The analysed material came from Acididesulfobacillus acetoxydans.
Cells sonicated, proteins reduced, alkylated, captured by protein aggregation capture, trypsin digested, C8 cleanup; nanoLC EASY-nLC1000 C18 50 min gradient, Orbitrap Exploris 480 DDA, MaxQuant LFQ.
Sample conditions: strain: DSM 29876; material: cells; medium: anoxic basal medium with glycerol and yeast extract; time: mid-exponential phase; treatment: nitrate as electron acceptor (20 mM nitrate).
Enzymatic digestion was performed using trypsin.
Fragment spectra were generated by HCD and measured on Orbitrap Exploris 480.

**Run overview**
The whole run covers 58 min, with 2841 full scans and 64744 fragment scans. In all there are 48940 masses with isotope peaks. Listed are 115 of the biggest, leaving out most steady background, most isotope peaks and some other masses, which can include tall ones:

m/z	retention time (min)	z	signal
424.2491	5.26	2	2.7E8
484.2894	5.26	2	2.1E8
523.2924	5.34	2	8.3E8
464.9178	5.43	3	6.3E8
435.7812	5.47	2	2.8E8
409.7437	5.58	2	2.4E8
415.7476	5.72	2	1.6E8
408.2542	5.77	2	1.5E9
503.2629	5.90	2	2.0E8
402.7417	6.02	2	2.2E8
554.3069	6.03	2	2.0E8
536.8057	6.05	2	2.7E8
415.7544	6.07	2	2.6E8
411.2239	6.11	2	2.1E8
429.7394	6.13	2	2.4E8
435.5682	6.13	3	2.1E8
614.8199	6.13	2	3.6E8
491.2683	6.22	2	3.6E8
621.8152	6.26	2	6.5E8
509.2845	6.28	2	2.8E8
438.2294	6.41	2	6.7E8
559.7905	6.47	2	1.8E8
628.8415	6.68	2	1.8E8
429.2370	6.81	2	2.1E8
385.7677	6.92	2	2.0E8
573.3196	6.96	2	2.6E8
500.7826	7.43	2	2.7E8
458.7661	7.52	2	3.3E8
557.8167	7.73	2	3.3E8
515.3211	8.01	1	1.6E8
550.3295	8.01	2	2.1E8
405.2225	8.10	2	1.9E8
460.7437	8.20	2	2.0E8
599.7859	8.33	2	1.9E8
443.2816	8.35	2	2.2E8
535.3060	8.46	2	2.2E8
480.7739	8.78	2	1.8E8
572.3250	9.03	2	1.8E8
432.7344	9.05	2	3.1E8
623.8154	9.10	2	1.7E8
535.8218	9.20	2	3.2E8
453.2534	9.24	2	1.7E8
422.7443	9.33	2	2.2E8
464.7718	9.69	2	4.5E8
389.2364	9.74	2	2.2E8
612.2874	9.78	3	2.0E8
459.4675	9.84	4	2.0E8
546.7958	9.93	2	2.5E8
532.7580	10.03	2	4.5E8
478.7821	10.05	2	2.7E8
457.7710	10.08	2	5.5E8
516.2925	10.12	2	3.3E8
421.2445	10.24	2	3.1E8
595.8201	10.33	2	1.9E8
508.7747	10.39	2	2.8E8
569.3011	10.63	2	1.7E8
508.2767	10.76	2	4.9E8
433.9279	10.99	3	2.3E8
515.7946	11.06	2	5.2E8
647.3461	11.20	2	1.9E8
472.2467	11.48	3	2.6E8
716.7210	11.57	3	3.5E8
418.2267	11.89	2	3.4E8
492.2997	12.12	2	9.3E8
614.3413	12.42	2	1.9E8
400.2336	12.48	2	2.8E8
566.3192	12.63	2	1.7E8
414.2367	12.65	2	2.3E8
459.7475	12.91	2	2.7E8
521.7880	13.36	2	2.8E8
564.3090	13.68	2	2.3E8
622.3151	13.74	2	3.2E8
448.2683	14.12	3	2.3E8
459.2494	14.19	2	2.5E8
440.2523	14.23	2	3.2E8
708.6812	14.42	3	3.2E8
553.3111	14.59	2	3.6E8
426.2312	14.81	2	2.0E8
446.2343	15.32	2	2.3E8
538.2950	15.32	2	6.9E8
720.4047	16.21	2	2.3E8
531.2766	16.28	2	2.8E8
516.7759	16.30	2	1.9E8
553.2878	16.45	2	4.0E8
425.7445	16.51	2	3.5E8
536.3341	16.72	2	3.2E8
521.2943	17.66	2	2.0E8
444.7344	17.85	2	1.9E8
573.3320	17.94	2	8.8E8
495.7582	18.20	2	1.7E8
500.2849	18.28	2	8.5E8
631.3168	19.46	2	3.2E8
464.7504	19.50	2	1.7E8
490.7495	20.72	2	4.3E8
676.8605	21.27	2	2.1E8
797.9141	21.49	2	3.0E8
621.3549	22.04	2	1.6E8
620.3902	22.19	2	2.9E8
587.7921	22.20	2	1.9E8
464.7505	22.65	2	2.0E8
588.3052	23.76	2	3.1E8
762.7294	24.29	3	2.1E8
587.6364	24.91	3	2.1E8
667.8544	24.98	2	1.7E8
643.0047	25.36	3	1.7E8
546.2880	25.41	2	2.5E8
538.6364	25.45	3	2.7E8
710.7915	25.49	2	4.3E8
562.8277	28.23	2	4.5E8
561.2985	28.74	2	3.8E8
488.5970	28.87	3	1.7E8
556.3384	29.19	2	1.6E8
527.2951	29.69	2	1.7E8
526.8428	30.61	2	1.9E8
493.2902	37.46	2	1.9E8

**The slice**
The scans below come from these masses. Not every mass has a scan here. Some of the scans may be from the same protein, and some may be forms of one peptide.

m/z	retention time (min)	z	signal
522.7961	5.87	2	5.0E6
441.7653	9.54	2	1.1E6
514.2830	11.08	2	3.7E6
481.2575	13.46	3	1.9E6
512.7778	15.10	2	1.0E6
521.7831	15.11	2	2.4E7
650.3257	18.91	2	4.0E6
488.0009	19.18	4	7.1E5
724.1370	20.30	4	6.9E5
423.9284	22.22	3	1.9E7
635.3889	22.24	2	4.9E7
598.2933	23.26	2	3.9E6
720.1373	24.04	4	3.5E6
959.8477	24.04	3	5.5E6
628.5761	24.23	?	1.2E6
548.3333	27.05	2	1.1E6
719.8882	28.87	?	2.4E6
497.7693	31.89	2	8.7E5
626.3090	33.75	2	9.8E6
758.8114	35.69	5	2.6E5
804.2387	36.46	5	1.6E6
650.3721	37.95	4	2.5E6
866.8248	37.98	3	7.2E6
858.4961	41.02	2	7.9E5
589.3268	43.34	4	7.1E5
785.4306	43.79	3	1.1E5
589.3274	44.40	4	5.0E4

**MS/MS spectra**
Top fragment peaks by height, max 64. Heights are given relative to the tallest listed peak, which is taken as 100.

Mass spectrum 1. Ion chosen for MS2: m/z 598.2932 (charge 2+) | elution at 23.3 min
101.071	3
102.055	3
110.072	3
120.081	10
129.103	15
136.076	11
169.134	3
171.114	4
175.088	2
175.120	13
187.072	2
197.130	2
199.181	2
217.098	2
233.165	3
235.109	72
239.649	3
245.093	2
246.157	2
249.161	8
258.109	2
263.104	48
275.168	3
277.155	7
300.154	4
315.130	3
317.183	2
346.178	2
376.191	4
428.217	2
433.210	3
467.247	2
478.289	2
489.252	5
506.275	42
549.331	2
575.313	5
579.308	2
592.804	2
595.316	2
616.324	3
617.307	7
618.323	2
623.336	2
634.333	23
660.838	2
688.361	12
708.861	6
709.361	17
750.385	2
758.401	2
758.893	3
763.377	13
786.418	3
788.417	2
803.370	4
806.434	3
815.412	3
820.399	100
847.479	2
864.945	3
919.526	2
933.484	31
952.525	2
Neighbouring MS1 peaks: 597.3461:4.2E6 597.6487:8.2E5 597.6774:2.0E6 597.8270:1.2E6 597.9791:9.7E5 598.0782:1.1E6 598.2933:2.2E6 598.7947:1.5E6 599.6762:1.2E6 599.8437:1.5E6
Top candidate: DFLGEQPYAR
Est. probability: 99%
Lower-ranked matches: n/a
Fragment ions: {"y7": 820.399, "a2": 235.109, "b2": 263.104, "y4": 506.275, "y8": 933.484, "y5": 634.333, "y6": 763.377, "y1": 175.120, "immonium Y": 136.076, "immonium F": 120.081, "y5-NH3": 617.307, "y4-NH3": 489.252, "LG internal": 171.114, "y7-NH3": 803.370, "b3": 376.191, "LGE internal": 300.154, "immonium Q": 101.071, "GEQ internal": 315.130, "immonium E": 102.055, "b4": 433.210, "EQ internal": 258.109, "LGEQ internal": 428.217, "y8(2+)": 467.247, "y2": 246.157, "GE internal": 187.072, "b2-H2O": 245.093}

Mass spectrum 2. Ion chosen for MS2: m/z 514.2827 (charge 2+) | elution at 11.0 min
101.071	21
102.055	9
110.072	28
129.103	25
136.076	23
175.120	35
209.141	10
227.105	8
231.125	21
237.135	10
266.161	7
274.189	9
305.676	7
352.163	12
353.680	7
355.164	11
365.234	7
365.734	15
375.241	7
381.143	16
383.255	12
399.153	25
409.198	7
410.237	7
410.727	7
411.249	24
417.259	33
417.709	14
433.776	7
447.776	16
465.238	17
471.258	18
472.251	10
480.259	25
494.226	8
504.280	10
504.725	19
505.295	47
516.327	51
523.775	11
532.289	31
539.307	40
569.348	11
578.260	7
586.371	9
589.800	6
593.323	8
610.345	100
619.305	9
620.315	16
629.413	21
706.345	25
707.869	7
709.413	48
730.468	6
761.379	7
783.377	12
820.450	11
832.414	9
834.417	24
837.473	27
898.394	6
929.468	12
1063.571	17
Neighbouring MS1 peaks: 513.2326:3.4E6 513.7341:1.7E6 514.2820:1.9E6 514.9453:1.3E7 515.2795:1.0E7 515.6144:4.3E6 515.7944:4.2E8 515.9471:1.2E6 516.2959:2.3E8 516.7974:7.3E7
Top candidate: [Gln->pyro-Glu]-QADTLVNKR
Est. probability: 99%
Lower-ranked matches: n/a
Fragment ions: {"y4": 516.327, "y1": 175.120, "y3": 417.259, "b4": 399.153, "immonium Q": 101.071, "y5": 629.413, "b4-H2O": 381.143, "y6(2+)": 365.734, "b5-H2O": 494.226, "y6": 730.468}
Looks chimeric with: KHVDPEQVAQHVR [z=3] - b2 266.161, y2 274.189, b3 365.234, y3 411.249, b4 480.259, y4 539.307, y5 610.345, y6 709.413, b7 834.417, y7 837.473, y9 1063.571

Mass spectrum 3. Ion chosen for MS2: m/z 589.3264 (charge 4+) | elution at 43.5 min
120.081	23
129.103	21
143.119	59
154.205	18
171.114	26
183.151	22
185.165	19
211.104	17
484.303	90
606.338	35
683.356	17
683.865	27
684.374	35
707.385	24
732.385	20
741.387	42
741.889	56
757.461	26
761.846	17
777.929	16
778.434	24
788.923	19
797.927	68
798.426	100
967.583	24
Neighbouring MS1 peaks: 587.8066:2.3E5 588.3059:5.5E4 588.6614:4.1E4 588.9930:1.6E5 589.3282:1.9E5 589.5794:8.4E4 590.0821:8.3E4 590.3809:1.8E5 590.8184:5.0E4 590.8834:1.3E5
Top candidate: SKGKETALTAETFVLATGGFLGR
Est. probability: 60%
Lower-ranked matches: n/a
Fragment ions: {"b8-NH3": 798.426, "y6": 606.338, "y13(2+)": 684.374, "y7": 707.385, "y8": 778.434, "immonium F": 120.081, "b14(2+)": 732.385, "b15(2+)": 788.923}

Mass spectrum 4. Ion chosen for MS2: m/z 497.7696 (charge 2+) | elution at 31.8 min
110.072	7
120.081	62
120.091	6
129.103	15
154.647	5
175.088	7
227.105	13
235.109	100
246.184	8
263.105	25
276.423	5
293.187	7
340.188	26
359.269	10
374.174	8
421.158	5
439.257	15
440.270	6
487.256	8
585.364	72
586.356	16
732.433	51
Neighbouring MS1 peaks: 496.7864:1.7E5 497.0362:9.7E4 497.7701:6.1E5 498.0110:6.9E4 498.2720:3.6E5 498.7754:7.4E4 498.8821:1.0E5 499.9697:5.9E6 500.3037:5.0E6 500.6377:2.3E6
Top candidate: DFFPEIVK
Est. probability: 99%
Lower-ranked matches: n/a
Fragment ions: {"a2": 235.109, "y5": 585.364, "immonium F": 120.081, "y6": 732.433, "PEI internal": 340.188, "b2": 263.105, "y1-H2O": 129.103, "PEIV internal": 439.257, "PE internal": 227.105, "y3": 359.269, "FPE internal": 374.174, "y2": 246.184, "FPEI internal": 487.256, "y5(2+)": 293.187}

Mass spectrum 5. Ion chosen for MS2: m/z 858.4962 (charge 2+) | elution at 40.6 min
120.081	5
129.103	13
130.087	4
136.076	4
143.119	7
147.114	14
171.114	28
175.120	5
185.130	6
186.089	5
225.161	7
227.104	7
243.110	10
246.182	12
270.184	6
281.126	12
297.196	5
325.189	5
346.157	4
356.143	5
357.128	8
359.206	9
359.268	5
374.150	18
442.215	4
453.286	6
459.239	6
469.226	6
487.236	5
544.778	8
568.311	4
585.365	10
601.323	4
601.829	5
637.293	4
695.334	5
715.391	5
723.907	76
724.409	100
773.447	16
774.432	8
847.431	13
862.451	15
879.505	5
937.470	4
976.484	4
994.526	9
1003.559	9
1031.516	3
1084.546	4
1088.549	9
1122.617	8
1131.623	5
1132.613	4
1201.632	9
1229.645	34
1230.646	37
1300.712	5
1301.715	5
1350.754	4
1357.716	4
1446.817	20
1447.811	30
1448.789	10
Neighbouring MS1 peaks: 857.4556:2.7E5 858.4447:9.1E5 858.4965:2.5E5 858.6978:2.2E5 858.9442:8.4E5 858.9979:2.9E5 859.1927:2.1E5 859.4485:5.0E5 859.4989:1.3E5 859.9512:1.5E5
Against scan 4, this peptide measures about 721.45 Da heavier. The peaks in common include scan 4's y2, y3 and y5.
Top candidate: VAVPGGLKDFFPEIVK
Est. probability: 99%
Lower-ranked matches: n/a
Fragment ions: {"y13(2+) isotope": 724.409, "y13(2+)": 723.907, "y13 isotope": 1447.811, "b2": 171.114, "y13": 1446.817, "y14(2+)": 773.447, "y1": 147.114, "y1-H2O": 129.103, "y2": 246.182, "y5": 585.365, "y8": 994.526, "y9": 1122.617, "a2": 143.119, "b3": 270.184, "PGGLK internal": 453.286, "immonium F": 120.081, "y3": 359.268, "y13-NH3(2+)": 715.391, "y7": 879.505, "AVPG internal": 325.189, "b11": 1131.623, "PGGLKD internal": 568.311, "y1-NH3": 130.087, "b13": 1357.716}

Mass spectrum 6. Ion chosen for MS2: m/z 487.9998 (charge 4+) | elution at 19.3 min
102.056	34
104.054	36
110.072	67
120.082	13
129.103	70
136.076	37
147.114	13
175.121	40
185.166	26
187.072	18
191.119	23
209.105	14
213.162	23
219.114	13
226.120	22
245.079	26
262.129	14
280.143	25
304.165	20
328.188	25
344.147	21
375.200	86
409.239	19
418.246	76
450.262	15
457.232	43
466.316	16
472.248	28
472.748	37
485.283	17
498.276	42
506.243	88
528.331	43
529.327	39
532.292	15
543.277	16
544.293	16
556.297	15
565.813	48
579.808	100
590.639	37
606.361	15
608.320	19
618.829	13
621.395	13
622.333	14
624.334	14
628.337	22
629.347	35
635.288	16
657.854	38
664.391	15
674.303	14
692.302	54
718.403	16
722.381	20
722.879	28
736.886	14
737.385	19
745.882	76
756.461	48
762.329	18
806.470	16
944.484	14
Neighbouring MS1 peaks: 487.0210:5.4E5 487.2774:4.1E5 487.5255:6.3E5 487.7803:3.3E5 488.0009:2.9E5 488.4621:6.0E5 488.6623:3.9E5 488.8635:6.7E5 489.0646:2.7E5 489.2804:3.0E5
Top candidate: RLEKHPYAYVGEMAER
Est. probability: 99%
Lower-ranked matches: n/a
Fragment ions: {"b9(2+)": 579.808, "y4": 506.243, "y3": 375.200, "immonium H": 110.072, "y6": 692.302, "b8(2+)": 498.276, "y1": 175.121, "b11(2+)": 657.854, "immonium Y": 136.076, "immonium M": 104.054, "b10(2+)": 629.347, "immonium E": 102.056, "b12(2+) isotope": 722.879, "b3-H2O(2+)": 191.119, "b12(2+)": 722.381, "y2": 304.165, "y5": 635.288, "b5": 664.391, "y6-H2O": 674.303}

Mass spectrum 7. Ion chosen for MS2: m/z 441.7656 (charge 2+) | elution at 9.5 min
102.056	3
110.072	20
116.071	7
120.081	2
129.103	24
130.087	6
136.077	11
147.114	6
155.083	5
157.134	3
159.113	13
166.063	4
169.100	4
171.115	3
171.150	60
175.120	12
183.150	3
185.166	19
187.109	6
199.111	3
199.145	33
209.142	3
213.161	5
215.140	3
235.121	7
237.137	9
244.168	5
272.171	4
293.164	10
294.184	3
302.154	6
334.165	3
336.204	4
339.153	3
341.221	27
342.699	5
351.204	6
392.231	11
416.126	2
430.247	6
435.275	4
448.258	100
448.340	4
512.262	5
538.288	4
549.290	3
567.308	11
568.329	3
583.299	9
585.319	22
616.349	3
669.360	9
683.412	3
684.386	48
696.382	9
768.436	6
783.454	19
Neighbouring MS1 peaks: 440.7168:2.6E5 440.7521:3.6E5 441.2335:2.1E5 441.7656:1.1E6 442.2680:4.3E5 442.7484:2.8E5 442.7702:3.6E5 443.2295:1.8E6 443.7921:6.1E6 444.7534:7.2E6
Top candidate: VVVHPGFK
Est. probability: 99%
Lower-ranked matches: n/a
Fragment ions: {"y4": 448.258, "a2": 171.150, "y6": 684.386, "b2": 199.145, "y1-H2O": 129.103, "y5": 585.319, "immonium H": 110.072, "y7": 783.454, "y7(2+)": 392.231, "y5(2+)": 293.164, "VH internal": 237.137, "HP internal": 235.121, "y1": 147.114, "PGF internal": 302.154, "y3": 351.204, "y1-NH3": 130.087, "y4-H2O": 430.247, "y6(2+)": 342.699, "PG internal": 155.083, "VVH internal": 336.204, "b4": 435.275, "y2": 294.184, "VH-CO internal": 209.142, "immonium F": 120.081}

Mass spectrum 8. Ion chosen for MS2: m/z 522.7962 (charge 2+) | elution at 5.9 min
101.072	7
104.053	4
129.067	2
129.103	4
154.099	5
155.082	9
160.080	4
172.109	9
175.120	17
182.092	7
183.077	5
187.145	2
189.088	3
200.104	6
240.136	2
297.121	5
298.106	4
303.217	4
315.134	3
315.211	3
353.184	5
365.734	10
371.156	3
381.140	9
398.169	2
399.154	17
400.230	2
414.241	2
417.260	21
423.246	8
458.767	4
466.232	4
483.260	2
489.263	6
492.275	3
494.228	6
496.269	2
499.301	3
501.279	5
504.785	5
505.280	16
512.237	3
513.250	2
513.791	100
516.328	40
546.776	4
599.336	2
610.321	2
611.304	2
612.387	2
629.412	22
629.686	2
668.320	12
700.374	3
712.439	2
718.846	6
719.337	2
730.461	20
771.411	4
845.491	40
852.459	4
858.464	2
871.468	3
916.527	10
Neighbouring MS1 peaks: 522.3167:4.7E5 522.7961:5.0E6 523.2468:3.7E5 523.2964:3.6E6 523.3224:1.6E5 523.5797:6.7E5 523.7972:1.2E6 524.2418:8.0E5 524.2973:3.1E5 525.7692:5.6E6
Against scan 2, this peptide measures about 17.03 Da heavier. Recurring here: scan 2's y1, y3, y4, y5, y6 and y6(2+).
Top candidate: QADTLVNKR
Est. probability: 99%
Lower-ranked matches: n/a
Fragment ions: {"precursor-H2O(2+)": 513.791, "y4": 516.328, "y7": 845.491, "y5": 629.412, "y3": 417.260, "y6": 730.461, "y1": 175.120, "b4-NH3": 399.154, "y8": 916.527, "y6(2+)": 365.734, "a2": 172.109, "y7(2+)": 423.246, "b2-H2O": 182.092, "a1": 101.072, "b2": 200.104, "b3-H2O": 297.121, "b2-NH3": 183.077, "b3-NH3": 298.106, "y8(2+)": 458.767, "y2": 303.217, "b8-H2O": 852.459, "y4-NH3": 499.301, "b3": 315.134, "y5(2+)": 315.211, "b5-NH3": 512.237, "b6-NH3": 611.304, "b4-H2O": 398.169, "y5-NH3": 612.387, "b6-H2O": 610.321, "y3-NH3": 400.230, "y7-H2O(2+)": 414.241}

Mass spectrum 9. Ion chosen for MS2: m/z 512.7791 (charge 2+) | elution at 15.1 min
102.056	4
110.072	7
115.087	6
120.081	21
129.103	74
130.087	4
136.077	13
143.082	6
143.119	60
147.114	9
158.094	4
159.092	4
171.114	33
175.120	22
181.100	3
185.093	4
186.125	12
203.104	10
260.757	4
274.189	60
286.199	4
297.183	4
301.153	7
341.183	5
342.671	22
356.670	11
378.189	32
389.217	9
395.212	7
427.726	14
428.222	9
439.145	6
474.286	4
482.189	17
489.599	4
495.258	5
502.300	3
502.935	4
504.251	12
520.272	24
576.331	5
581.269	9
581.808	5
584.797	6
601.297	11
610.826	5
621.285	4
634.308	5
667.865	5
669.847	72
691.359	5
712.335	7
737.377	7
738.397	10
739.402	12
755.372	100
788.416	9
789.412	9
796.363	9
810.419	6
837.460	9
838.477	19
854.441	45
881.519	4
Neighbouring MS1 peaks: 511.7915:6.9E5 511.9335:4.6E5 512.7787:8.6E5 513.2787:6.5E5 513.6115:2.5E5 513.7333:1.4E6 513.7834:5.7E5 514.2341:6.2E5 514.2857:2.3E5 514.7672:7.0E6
Top candidate: GLVAT[Dehydrated]PDDVR
Est. probability: 90%
Lower-ranked matches: n/a
Fragment ions: {"y7": 755.372, "a2": 143.119, "y2": 274.189, "y8": 854.441, "b2": 171.114, "y7(2+)": 378.189, "y6(2+)": 342.671, "y1": 175.120, "y8(2+)": 427.726, "y5": 601.297, "y3": 389.217, "y5(2+)": 301.153, "y1-NH3": 158.094, "T[Dehydrated]P internal": 181.100}

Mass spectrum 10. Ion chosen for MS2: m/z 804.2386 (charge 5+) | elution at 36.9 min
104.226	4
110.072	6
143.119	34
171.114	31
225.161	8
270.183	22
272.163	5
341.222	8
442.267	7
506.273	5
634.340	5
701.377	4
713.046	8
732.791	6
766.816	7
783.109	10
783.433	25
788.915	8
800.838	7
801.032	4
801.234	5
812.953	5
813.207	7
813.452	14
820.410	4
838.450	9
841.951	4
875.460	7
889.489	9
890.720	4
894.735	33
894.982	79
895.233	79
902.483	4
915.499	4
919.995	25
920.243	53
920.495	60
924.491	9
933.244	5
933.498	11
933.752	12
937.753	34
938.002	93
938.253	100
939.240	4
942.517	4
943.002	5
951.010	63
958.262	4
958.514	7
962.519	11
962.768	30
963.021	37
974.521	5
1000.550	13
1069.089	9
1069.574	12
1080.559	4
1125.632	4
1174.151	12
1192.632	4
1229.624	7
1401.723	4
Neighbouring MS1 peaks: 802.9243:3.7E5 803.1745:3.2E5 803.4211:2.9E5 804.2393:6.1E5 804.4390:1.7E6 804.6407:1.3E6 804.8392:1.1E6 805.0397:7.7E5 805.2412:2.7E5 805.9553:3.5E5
Relative to scan 1, the neutral mass is about 2821.58 Da heavier. Recurring here: scan 1's y4, y5, y7 and y8.
Top candidate: GLVATPDDVRETVFGLPLHVPPLRGGKDFLGEQPYAR
Est. probability: 90%
Lower-ranked matches: n/a
Fragment ions: {"y17(2+)": 951.010, "a2": 143.119, "b2": 171.114, "b3": 270.183, "y18(2+)": 1000.550, "y21(2+)": 1174.151, "y8": 933.498, "y21(3+)": 783.109, "y19(2+)": 1069.089, "b4": 341.222, "y19(3+)": 713.046, "y14-NH3(2+)": 788.915, "b17-H2O(2+)": 875.460, "precursor-NH3(5+)": 800.838, "b5": 442.267, "immonium H": 110.072, "y5": 634.340, "precursor-NH3(5+) 2nd isotope": 801.234, "VAT internal": 272.163, "y4": 506.273, "y7": 820.410, "y32(3+)": 1192.632, "precursor-NH3(5+) isotope": 801.032, "y20(2+)": 1125.632, "y9": 1080.559, "y17-NH3(2+)": 942.517, "y16(2+)": 902.483}

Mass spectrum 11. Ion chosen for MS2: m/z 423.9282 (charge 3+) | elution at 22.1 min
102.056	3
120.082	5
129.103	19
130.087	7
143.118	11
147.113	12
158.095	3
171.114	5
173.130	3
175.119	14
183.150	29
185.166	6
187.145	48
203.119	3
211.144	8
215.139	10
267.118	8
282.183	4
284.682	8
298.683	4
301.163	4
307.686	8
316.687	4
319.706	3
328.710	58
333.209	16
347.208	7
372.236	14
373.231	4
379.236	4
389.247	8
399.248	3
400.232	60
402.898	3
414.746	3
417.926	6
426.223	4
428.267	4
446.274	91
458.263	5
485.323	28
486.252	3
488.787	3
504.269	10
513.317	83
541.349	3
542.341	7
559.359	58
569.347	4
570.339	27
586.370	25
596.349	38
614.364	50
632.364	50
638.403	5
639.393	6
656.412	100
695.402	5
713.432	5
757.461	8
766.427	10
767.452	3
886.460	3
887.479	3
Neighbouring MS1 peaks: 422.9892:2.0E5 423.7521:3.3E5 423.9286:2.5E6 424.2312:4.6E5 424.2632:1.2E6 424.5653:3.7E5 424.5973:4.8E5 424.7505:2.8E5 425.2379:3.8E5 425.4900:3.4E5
Top candidate: RGSVLTPLGTLR
Est. probability: 99%
Lower-ranked matches: n/a
Fragment ions: {"y6": 656.412, "y4": 446.274, "b5": 513.317, "b4": 400.232, "y5": 559.359, "y6(2+)": 328.710, "b6": 614.364, "LT-CO internal": 187.145, "b6-H2O": 596.349, "PL-CO internal": 183.150, "a5": 485.323, "a6": 586.370, "a4": 372.236, "y1": 175.119, "LG-CO internal": 143.118, "LT internal": 215.139, "b6(2+)": 307.686, "PL internal": 211.144, "y7": 757.461, "b7-H2O(2+)": 347.208, "precursor-H2O(3+)": 417.926, "y6-H2O": 638.403, "LG internal": 171.114, "y4-H2O": 428.267, "b6-H2O(2+)": 298.683, "b3": 301.163, "y7(2+)": 379.236, "y1-NH3": 158.095, "y5-H2O": 541.349, "y6-H2O(2+)": 319.706}

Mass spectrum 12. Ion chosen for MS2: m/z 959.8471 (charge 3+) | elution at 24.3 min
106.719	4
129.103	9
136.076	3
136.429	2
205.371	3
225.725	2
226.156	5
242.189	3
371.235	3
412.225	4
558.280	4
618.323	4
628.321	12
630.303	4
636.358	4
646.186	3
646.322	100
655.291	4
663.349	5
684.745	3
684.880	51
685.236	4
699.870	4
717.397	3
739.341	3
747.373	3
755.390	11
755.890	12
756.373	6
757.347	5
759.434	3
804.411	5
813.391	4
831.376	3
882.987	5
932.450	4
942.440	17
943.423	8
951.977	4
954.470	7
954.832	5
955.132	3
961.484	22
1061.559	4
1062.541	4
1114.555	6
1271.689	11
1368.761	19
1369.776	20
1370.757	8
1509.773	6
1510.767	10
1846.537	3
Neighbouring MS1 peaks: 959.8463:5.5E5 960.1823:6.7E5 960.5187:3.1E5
Top candidate: KLEGSDKPQMPIGQPPLTSDQIQTIR
Est. probability: 90%
Lower-ranked matches: n/a
Fragment ions: {"y12(2+)": 684.880, "y12 isotope": 1369.776, "y12": 1368.761, "b14(2+) isotope": 755.890, "b14(2+)": 755.390, "y11": 1271.689, "b14 isotope": 1510.767, "b14": 1509.773, "b10": 1114.555, "y11(2+)": 636.358, "y9": 1061.559, "b6": 630.303, "b3": 371.235, "b2": 242.189}

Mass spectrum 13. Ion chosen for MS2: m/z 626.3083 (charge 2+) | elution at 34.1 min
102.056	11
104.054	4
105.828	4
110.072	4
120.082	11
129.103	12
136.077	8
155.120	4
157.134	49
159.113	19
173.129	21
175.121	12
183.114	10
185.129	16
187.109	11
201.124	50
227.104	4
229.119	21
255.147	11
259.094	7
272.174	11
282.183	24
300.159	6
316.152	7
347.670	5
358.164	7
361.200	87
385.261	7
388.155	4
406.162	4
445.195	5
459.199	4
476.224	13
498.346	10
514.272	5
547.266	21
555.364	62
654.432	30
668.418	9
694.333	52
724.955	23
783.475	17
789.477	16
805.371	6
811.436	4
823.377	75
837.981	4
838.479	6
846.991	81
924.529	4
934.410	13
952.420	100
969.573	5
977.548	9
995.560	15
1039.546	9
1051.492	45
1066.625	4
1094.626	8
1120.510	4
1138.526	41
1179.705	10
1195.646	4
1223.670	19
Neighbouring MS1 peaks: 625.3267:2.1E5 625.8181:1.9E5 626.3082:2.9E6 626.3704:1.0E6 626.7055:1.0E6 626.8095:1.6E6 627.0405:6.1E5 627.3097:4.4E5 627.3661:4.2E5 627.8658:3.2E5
Top candidate: LSVEEFADWR
Est. probability: 99%
Lower-ranked matches: n/a
Fragment ions: {"y7": 952.420, "y2": 361.200, "y6": 823.377, "y5": 694.333, "b2": 201.124, "y8": 1051.492, "y9": 1138.526, "b3-H2O": 282.183, "a2": 173.129, "y4": 547.266, "VE internal": 229.119, "SV-CO internal": 159.113, "y7-H2O": 934.410, "y3": 476.224, "y1": 175.121, "immonium E": 102.056, "immonium F": 120.082, "SV internal": 187.109, "b2-H2O": 183.114, "SVE internal": 316.152, "EE internal": 259.094, "VEE internal": 358.164, "y6-H2O": 805.371, "SVEE internal": 445.195, "y5(2+)": 347.670, "y3-NH3": 459.199, "y9-H2O": 1120.510, "EEF internal": 406.162, "EEF-H2O internal": 388.155}

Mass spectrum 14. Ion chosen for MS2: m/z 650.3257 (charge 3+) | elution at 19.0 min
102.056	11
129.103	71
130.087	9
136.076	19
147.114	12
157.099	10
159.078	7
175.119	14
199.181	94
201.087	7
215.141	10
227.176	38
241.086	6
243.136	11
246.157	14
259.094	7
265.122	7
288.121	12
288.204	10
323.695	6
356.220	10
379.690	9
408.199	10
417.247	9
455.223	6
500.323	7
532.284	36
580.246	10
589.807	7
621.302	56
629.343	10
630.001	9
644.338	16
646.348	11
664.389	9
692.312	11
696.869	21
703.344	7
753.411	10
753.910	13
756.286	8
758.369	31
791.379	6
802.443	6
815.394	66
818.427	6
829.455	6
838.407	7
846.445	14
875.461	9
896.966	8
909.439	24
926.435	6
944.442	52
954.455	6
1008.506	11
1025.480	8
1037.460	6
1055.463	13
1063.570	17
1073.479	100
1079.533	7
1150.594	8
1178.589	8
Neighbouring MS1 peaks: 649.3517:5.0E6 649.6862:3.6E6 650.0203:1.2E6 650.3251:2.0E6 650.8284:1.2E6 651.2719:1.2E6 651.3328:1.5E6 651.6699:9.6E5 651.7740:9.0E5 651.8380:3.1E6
Same neutral mass as scan 6, at another charge and at about the same time. Recurring here: that scan's b5, b10(2+), y1 and y6.
Top candidate: RLEKHPYAYVGEMAER
Est. probability: 90%
Lower-ranked matches: n/a
Fragment ions: {"immonium Y": 136.076, "precursor-H2O(3+)": 644.338, "y1": 175.119, "immonium E": 102.056, "y6": 692.312, "b10(2+)": 629.343, "b5": 664.389, "y9": 1025.480, "y7": 791.379, "y8": 954.455, "b5-H2O(2+)": 323.695}
Looks chimeric with: LIEEGPEDELR [z=2] - b2 227.176, y2 288.204, b3 356.220, y3 417.247, y6 758.369, y7 815.394, y8 944.442, y9 1073.479

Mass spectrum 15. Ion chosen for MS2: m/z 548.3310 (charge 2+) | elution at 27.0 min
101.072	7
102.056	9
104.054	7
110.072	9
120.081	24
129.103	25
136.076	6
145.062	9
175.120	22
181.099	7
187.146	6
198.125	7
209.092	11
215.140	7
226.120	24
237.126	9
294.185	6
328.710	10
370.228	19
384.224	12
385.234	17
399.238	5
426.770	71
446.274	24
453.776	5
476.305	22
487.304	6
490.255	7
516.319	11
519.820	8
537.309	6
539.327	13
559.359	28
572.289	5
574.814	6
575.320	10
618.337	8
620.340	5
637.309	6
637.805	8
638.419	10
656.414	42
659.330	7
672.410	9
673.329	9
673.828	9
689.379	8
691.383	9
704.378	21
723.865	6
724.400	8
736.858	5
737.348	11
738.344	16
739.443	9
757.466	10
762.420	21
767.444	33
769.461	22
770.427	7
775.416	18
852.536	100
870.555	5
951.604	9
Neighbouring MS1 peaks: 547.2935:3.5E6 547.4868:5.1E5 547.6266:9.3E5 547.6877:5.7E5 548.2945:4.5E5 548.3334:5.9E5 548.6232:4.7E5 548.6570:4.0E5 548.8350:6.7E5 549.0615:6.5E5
Top candidate: unassigned

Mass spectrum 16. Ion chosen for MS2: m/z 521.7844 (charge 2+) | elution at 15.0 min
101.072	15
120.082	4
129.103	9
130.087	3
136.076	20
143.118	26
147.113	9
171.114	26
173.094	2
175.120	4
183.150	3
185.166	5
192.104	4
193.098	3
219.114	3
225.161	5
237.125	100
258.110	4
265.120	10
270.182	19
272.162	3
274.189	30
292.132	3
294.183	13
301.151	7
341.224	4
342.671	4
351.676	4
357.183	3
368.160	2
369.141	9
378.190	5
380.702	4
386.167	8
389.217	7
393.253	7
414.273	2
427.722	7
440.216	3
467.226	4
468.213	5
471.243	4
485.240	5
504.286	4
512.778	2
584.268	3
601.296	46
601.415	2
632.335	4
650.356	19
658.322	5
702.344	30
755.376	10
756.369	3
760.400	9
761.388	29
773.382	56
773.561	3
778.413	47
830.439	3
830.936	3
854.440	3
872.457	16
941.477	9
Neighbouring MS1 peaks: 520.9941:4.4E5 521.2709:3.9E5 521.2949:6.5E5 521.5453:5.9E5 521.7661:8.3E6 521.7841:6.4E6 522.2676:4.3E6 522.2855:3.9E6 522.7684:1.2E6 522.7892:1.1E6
Against scan 9, this peptide measures about 18.01 Da heavier. The peaks in common include that scan's b2, y1, y2, y3, y5 and y5(2+). Moved by the same mass, divided by the ion's charge: scan 9's y6(2+) to 351.676, y7 to 773.382, y8 to 872.457.
Top candidate: GLVATPDDVR
Est. probability: 99%
Lower-ranked matches: n/a
Fragment ions: {"y7": 773.382, "y5": 601.296, "y6": 702.344, "y2": 274.189, "b2": 171.114, "a2": 143.118, "b3": 270.182, "y8": 872.457, "y7-H2O": 755.376, "y5(2+)": 301.151, "y8-H2O(2+)": 427.722, "y3": 389.217, "y7-H2O(2+)": 378.190, "y6(2+)": 351.676, "y1": 175.120, "y6-H2O(2+)": 342.671, "y8-H2O": 854.440, "VAT internal": 272.162, "y5-NH3": 584.268, "AT internal": 173.094, "precursor-H2O(2+)": 512.778}

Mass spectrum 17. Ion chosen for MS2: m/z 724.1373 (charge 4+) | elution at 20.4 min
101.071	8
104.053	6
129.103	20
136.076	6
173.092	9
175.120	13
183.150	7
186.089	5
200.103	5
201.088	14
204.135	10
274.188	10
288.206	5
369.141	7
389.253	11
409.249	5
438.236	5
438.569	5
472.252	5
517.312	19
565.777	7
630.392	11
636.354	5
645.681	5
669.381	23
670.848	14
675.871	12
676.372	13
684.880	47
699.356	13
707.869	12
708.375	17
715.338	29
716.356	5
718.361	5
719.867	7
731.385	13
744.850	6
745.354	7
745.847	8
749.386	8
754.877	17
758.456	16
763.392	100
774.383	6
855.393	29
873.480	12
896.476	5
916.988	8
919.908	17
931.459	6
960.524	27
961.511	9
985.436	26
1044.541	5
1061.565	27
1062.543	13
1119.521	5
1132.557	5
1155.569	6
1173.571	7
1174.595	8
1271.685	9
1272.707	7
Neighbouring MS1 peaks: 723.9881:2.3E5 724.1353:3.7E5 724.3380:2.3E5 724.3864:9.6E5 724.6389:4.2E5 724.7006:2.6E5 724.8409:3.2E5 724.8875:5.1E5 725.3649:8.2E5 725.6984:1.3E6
Relative to scan 12, this peptide measures about 16.00 Da heavier. The peaks in common include that scan's y9, y11, y11(2+) and y12(2+). Shifted by that mass, divided by the ion's charge: that scan's b14(2+) to 763.392.
Top candidate: KLEGSDKPQM[Oxidation]PIGQPPLTSDQIQTIR
Est. probability: 99%
Lower-ranked matches: n/a
Fragment ions: {"b14(2+)": 763.392, "y12(2+)": 684.880, "y9": 1061.565, "y8": 960.524, "y4": 517.312, "b14-NH3(2+)": 754.877, "y6": 758.456, "b12(2+)": 670.848, "b13(2+)": 699.356, "y1": 175.120, "y12-NH3(2+)": 676.372, "y12-H2O(2+)": 675.871, "y7": 873.480, "y5": 630.392, "y3": 389.253, "y11": 1271.685, "immonium Q": 101.071, "b17(2+)": 916.988, "b10(2+)": 565.777, "precursor-NH3(4+)": 719.867, "immonium M": 104.053, "GQ internal": 186.089, "y9-NH3": 1044.541, "b21(2+)": 1132.557, "PPLT internal": 409.249, "y2": 288.206, "y11(2+)": 636.354, "y8-NH3(2+)": 472.252}

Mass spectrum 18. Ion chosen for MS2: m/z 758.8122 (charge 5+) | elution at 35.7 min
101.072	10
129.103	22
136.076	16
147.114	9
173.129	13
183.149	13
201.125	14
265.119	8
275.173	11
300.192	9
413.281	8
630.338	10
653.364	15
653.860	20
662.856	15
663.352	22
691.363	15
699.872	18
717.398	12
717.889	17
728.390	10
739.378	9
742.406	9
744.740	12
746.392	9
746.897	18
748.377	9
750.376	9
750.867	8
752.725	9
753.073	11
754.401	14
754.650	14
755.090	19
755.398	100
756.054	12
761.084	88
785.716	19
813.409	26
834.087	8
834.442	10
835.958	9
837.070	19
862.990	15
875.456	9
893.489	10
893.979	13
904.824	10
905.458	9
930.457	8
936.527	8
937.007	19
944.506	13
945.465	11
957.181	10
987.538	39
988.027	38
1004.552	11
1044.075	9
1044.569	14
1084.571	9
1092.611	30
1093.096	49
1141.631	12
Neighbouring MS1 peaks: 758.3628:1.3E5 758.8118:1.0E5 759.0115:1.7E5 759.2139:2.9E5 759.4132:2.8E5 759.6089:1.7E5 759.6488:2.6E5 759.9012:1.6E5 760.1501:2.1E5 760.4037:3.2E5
Top candidate: KLEGSDKPQMPIGQPPLTSDQIQTIRNWIKDGAK
Est. probability: 90%
Lower-ranked matches: n/a
Fragment ions: {"b14(2+)": 755.398, "y20(3+)": 761.084, "y17(2+)": 987.538, "y19(2+)": 1092.611, "b12(2+) isotope": 663.352, "y1-H2O": 129.103, "b12-H2O(2+)": 653.860, "y16(2+)": 937.007, "b13(2+)": 691.363, "b12(2+)": 662.856, "y18(2+) isotope": 1044.569, "y2-NH3": 201.125, "y3": 275.173, "y15(2+)": 893.489, "immonium Q": 101.072, "b14-H2O(2+)": 746.392, "y1": 147.114, "y18(2+)": 1044.075}

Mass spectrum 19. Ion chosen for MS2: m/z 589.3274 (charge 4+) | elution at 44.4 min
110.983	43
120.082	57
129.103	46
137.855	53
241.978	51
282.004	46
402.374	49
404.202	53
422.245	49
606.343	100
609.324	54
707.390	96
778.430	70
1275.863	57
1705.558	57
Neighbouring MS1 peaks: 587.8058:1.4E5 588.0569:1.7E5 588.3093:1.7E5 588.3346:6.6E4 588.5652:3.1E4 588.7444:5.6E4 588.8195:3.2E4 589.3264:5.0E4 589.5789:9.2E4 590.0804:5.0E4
Top candidate: SKGKETALTAETFVLATGGFLGR
Est. probability: 60%
Lower-ranked matches: n/a
Fragment ions: {"y6": 606.343, "y7": 707.390, "y8": 778.430, "immonium F": 120.082, "b12(2+)": 609.324}

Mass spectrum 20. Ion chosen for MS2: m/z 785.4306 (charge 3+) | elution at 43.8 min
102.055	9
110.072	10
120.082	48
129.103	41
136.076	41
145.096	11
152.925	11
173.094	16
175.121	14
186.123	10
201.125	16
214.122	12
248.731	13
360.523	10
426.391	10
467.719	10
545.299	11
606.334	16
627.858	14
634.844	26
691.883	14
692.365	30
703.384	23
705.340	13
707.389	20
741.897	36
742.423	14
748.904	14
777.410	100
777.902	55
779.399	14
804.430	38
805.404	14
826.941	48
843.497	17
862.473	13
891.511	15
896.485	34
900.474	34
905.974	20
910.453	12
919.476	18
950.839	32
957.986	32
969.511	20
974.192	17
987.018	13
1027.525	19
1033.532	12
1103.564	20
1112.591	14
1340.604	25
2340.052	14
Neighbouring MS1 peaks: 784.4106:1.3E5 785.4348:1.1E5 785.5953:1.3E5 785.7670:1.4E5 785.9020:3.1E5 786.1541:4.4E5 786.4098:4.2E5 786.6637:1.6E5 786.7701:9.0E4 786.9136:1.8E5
Top candidate: SKGKETALTAETFVLATGGFLGR
Est. probability: 90%
Lower-ranked matches: n/a
Fragment ions: {"immonium F": 120.082, "y16(2+)": 826.941, "y7": 707.389, "y6": 606.334, "b4(2+)": 201.125, "y9": 891.511, "y1": 175.121, "y17(2+)": 862.473, "immonium E": 102.055}

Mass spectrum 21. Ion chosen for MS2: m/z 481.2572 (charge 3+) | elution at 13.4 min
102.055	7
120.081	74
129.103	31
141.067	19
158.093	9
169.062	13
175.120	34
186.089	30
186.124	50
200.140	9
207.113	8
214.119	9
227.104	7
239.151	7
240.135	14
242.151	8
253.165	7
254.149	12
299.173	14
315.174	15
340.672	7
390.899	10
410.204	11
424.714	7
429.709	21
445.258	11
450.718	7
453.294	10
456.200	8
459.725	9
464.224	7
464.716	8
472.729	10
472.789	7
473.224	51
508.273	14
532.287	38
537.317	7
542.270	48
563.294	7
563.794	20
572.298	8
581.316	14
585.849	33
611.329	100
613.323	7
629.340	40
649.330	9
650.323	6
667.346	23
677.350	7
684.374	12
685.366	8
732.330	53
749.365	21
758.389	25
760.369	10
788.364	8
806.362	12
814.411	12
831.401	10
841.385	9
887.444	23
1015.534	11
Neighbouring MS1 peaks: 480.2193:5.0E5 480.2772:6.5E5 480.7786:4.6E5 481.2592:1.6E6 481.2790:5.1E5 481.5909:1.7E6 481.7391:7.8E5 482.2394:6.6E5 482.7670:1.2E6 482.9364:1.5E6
Top candidate: no reliable match

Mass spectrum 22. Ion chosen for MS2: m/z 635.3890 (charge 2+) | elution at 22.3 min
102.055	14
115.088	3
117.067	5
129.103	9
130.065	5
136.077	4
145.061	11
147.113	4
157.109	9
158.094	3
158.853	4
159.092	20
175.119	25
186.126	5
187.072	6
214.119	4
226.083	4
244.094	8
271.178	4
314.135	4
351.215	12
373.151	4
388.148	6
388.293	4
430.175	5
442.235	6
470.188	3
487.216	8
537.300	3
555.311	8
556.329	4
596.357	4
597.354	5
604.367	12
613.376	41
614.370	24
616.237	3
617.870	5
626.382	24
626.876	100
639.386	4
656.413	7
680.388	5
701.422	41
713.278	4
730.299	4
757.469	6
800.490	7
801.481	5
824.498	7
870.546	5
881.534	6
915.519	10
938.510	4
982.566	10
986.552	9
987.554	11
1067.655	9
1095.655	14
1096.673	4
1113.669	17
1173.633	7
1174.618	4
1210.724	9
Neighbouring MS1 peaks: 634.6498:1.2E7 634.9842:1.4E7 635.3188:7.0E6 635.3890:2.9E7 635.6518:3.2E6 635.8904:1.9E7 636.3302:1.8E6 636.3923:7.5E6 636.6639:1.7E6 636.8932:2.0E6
The same neutral mass as scan 11, at another charge and at about the same time. The peaks in common include that scan's b6, y1, y6 and y7.
Top candidate: RGSVLTPLGTLR
Est. probability: 99%
Lower-ranked matches: n/a
Fragment ions: {"precursor-NH3(2+)": 626.876, "y1": 175.119, "precursor-H2O(2+)": 626.382, "b6": 614.370, "y11": 1113.669, "b11": 1095.655, "b10": 982.566, "y1-H2O": 157.109, "y6": 656.413, "b8": 824.498, "b9": 881.534, "y7": 757.469, "y8": 870.546, "y6-NH3": 639.386, "y2-NH3": 271.178, "b6-H2O": 596.357, "y1-NH3": 158.094}
Looks chimeric with: SGENVNEWADVPSEKLK [z=3] - b2 145.061, y1 147.113, b4 388.148, y3 388.293, b5 487.216, y5 604.367, y6 701.422, b7 730.299, y7 800.490, y8 915.519, y9 986.552

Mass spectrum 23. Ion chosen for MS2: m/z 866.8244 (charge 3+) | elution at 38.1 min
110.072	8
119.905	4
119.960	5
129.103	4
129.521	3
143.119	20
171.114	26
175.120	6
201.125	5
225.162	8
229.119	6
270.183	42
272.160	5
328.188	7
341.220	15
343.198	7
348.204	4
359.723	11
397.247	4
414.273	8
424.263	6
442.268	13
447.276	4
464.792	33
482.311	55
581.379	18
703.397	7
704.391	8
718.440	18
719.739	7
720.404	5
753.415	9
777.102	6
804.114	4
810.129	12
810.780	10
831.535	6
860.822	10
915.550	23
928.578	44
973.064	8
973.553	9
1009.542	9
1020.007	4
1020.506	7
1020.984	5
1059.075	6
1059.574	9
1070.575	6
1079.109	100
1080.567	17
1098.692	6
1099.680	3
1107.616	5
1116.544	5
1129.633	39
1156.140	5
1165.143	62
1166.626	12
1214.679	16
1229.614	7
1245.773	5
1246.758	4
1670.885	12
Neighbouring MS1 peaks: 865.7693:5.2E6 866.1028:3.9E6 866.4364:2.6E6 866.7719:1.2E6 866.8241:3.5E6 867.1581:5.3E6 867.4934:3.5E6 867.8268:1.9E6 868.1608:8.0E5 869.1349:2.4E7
Against scan 10, the neutral mass is about 1418.71 Da lighter. Recurring here: scan 10's b2, b3, b4 and b5. Moved by the same mass, divided by the ion's charge: that scan's y21(2+) to 464.792 (y8(2+) here).
Top candidate: GLVATPDDVRETVFGLPLHVPPLR
Est. probability: 99%
Lower-ranked matches: n/a
Fragment ions: {"y19(2+)": 1079.109, "y21(2+)": 1165.143, "y4": 482.311, "y8": 928.578, "b3": 270.183, "y20(2+)": 1129.633, "y8(2+)": 464.792, "b2": 171.114, "y16(2+)": 915.550, "a2": 143.119, "y5": 581.379, "y6": 718.440, "y22(2+)": 1214.679, "b4": 341.220, "b5": 442.268, "b16": 1670.885, "y6(2+)": 359.723, "precursor-H2O(3+)": 860.822, "b19(2+)": 1009.542, "b20(2+) isotope": 1059.574, "y17(2+)": 973.064, "a5": 414.273, "immonium H": 110.072, "b20(2+)": 1059.075, "b5-H2O": 424.263, "y1": 175.120, "y10": 1098.692, "y21(3+)": 777.102, "VAT internal": 272.160, "TV internal": 201.125, "b21(2+)": 1107.616, "b22(2+)": 1156.140, "PLH internal": 348.204, "PLHV internal": 447.276}

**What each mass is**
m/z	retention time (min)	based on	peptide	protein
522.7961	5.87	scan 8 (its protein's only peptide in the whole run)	QADTLVNKR	ECF transporter S component (A0A8S0WH16) (rests on one peptide)
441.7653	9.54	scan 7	VVVHPGFK	Cytochrome b6 (A0A8S0X3G3)
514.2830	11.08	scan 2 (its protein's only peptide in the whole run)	[Gln->pyro-Glu]-QADTLVNKR	ECF transporter S component (A0A8S0WH16) (rests on one peptide)
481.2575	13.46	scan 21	unknown	-
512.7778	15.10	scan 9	GLVAT[Dehydrated]PDDVR	Glycerol-3-phosphate dehydrogenase (A0A8S0W7E1)
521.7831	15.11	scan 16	GLVATPDDVR	Glycerol-3-phosphate dehydrogenase (A0A8S0W7E1)
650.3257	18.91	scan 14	RLEKHPYAYVGEMAER	Glycerol-3-phosphate dehydrogenase (A0A8S0W7E1)
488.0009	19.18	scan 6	RLEKHPYAYVGEMAER	Glycerol-3-phosphate dehydrogenase (A0A8S0W7E1)
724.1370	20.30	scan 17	KLEGSDKPQM[Oxidation]PIGQPPLTSDQIQTIR	Cytochrome b6 (A0A8S0X3G3)
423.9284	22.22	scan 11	RGSVLTPLGTLR	Glycerol-3-phosphate dehydrogenase (A0A8S0W7E1)
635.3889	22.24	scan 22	RGSVLTPLGTLR	Glycerol-3-phosphate dehydrogenase (A0A8S0W7E1)
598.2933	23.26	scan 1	DFLGEQPYAR	Glycerol-3-phosphate dehydrogenase (A0A8S0W7E1)
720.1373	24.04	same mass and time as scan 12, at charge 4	KLEGSDKPQMPIGQPPLTSDQIQTIR	Cytochrome b6 (A0A8S0X3G3)
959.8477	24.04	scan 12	KLEGSDKPQMPIGQPPLTSDQIQTIR	Cytochrome b6 (A0A8S0X3G3)
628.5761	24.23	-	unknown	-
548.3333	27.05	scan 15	unknown	-
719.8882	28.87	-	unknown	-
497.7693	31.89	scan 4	DFFPEIVK	Glycerol-3-phosphate dehydrogenase (A0A8S0W7E1)
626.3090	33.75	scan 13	LSVEEFADWR	Glycerol-3-phosphate dehydrogenase (A0A8S0W7E1)
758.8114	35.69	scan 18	KLEGSDKPQMPIGQPPLTSDQIQTIRNWIKDGAK	Cytochrome b6 (A0A8S0X3G3)
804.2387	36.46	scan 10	GLVATPDDVRETVFGLPLHVPPLRGGKDFLGEQPYAR	Glycerol-3-phosphate dehydrogenase (A0A8S0W7E1)
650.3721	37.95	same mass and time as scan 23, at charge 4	GLVATPDDVRETVFGLPLHVPPLR	Glycerol-3-phosphate dehydrogenase (A0A8S0W7E1)
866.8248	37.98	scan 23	GLVATPDDVRETVFGLPLHVPPLR	Glycerol-3-phosphate dehydrogenase (A0A8S0W7E1)
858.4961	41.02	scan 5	VAVPGGLKDFFPEIVK	Glycerol-3-phosphate dehydrogenase (A0A8S0W7E1)
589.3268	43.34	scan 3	SKGKETALTAETFVLATGGFLGR (uncertain)	Glycerol-3-phosphate dehydrogenase (A0A8S0W7E1), if the peptide is right
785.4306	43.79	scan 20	SKGKETALTAETFVLATGGFLGR	Glycerol-3-phosphate dehydrogenase (A0A8S0W7E1)
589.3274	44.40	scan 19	SKGKETALTAETFVLATGGFLGR (uncertain)	Glycerol-3-phosphate dehydrogenase (A0A8S0W7E1), if the peptide is right

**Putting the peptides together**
- Scans 1, 4, 5, 6, 9, 10, 11, 13, 14, 16, 20, 22 and 23: 10 peptides of Glycerol-3-phosphate dehydrogenase (DEACI_1302, A0A8S0W7E1). These scans cover residues 54-69, 88-99, 121-136, 153-162 and 279-338 of its 395 residues. Scans 3 and 19 may belong here too.
- Scans 7, 12, 17 and 18: 3 peptides of Cytochrome b6 (DEACI_0719, A0A8S0X3G3). These scans cover residues 361-368 and 415-448 of its 450 residues.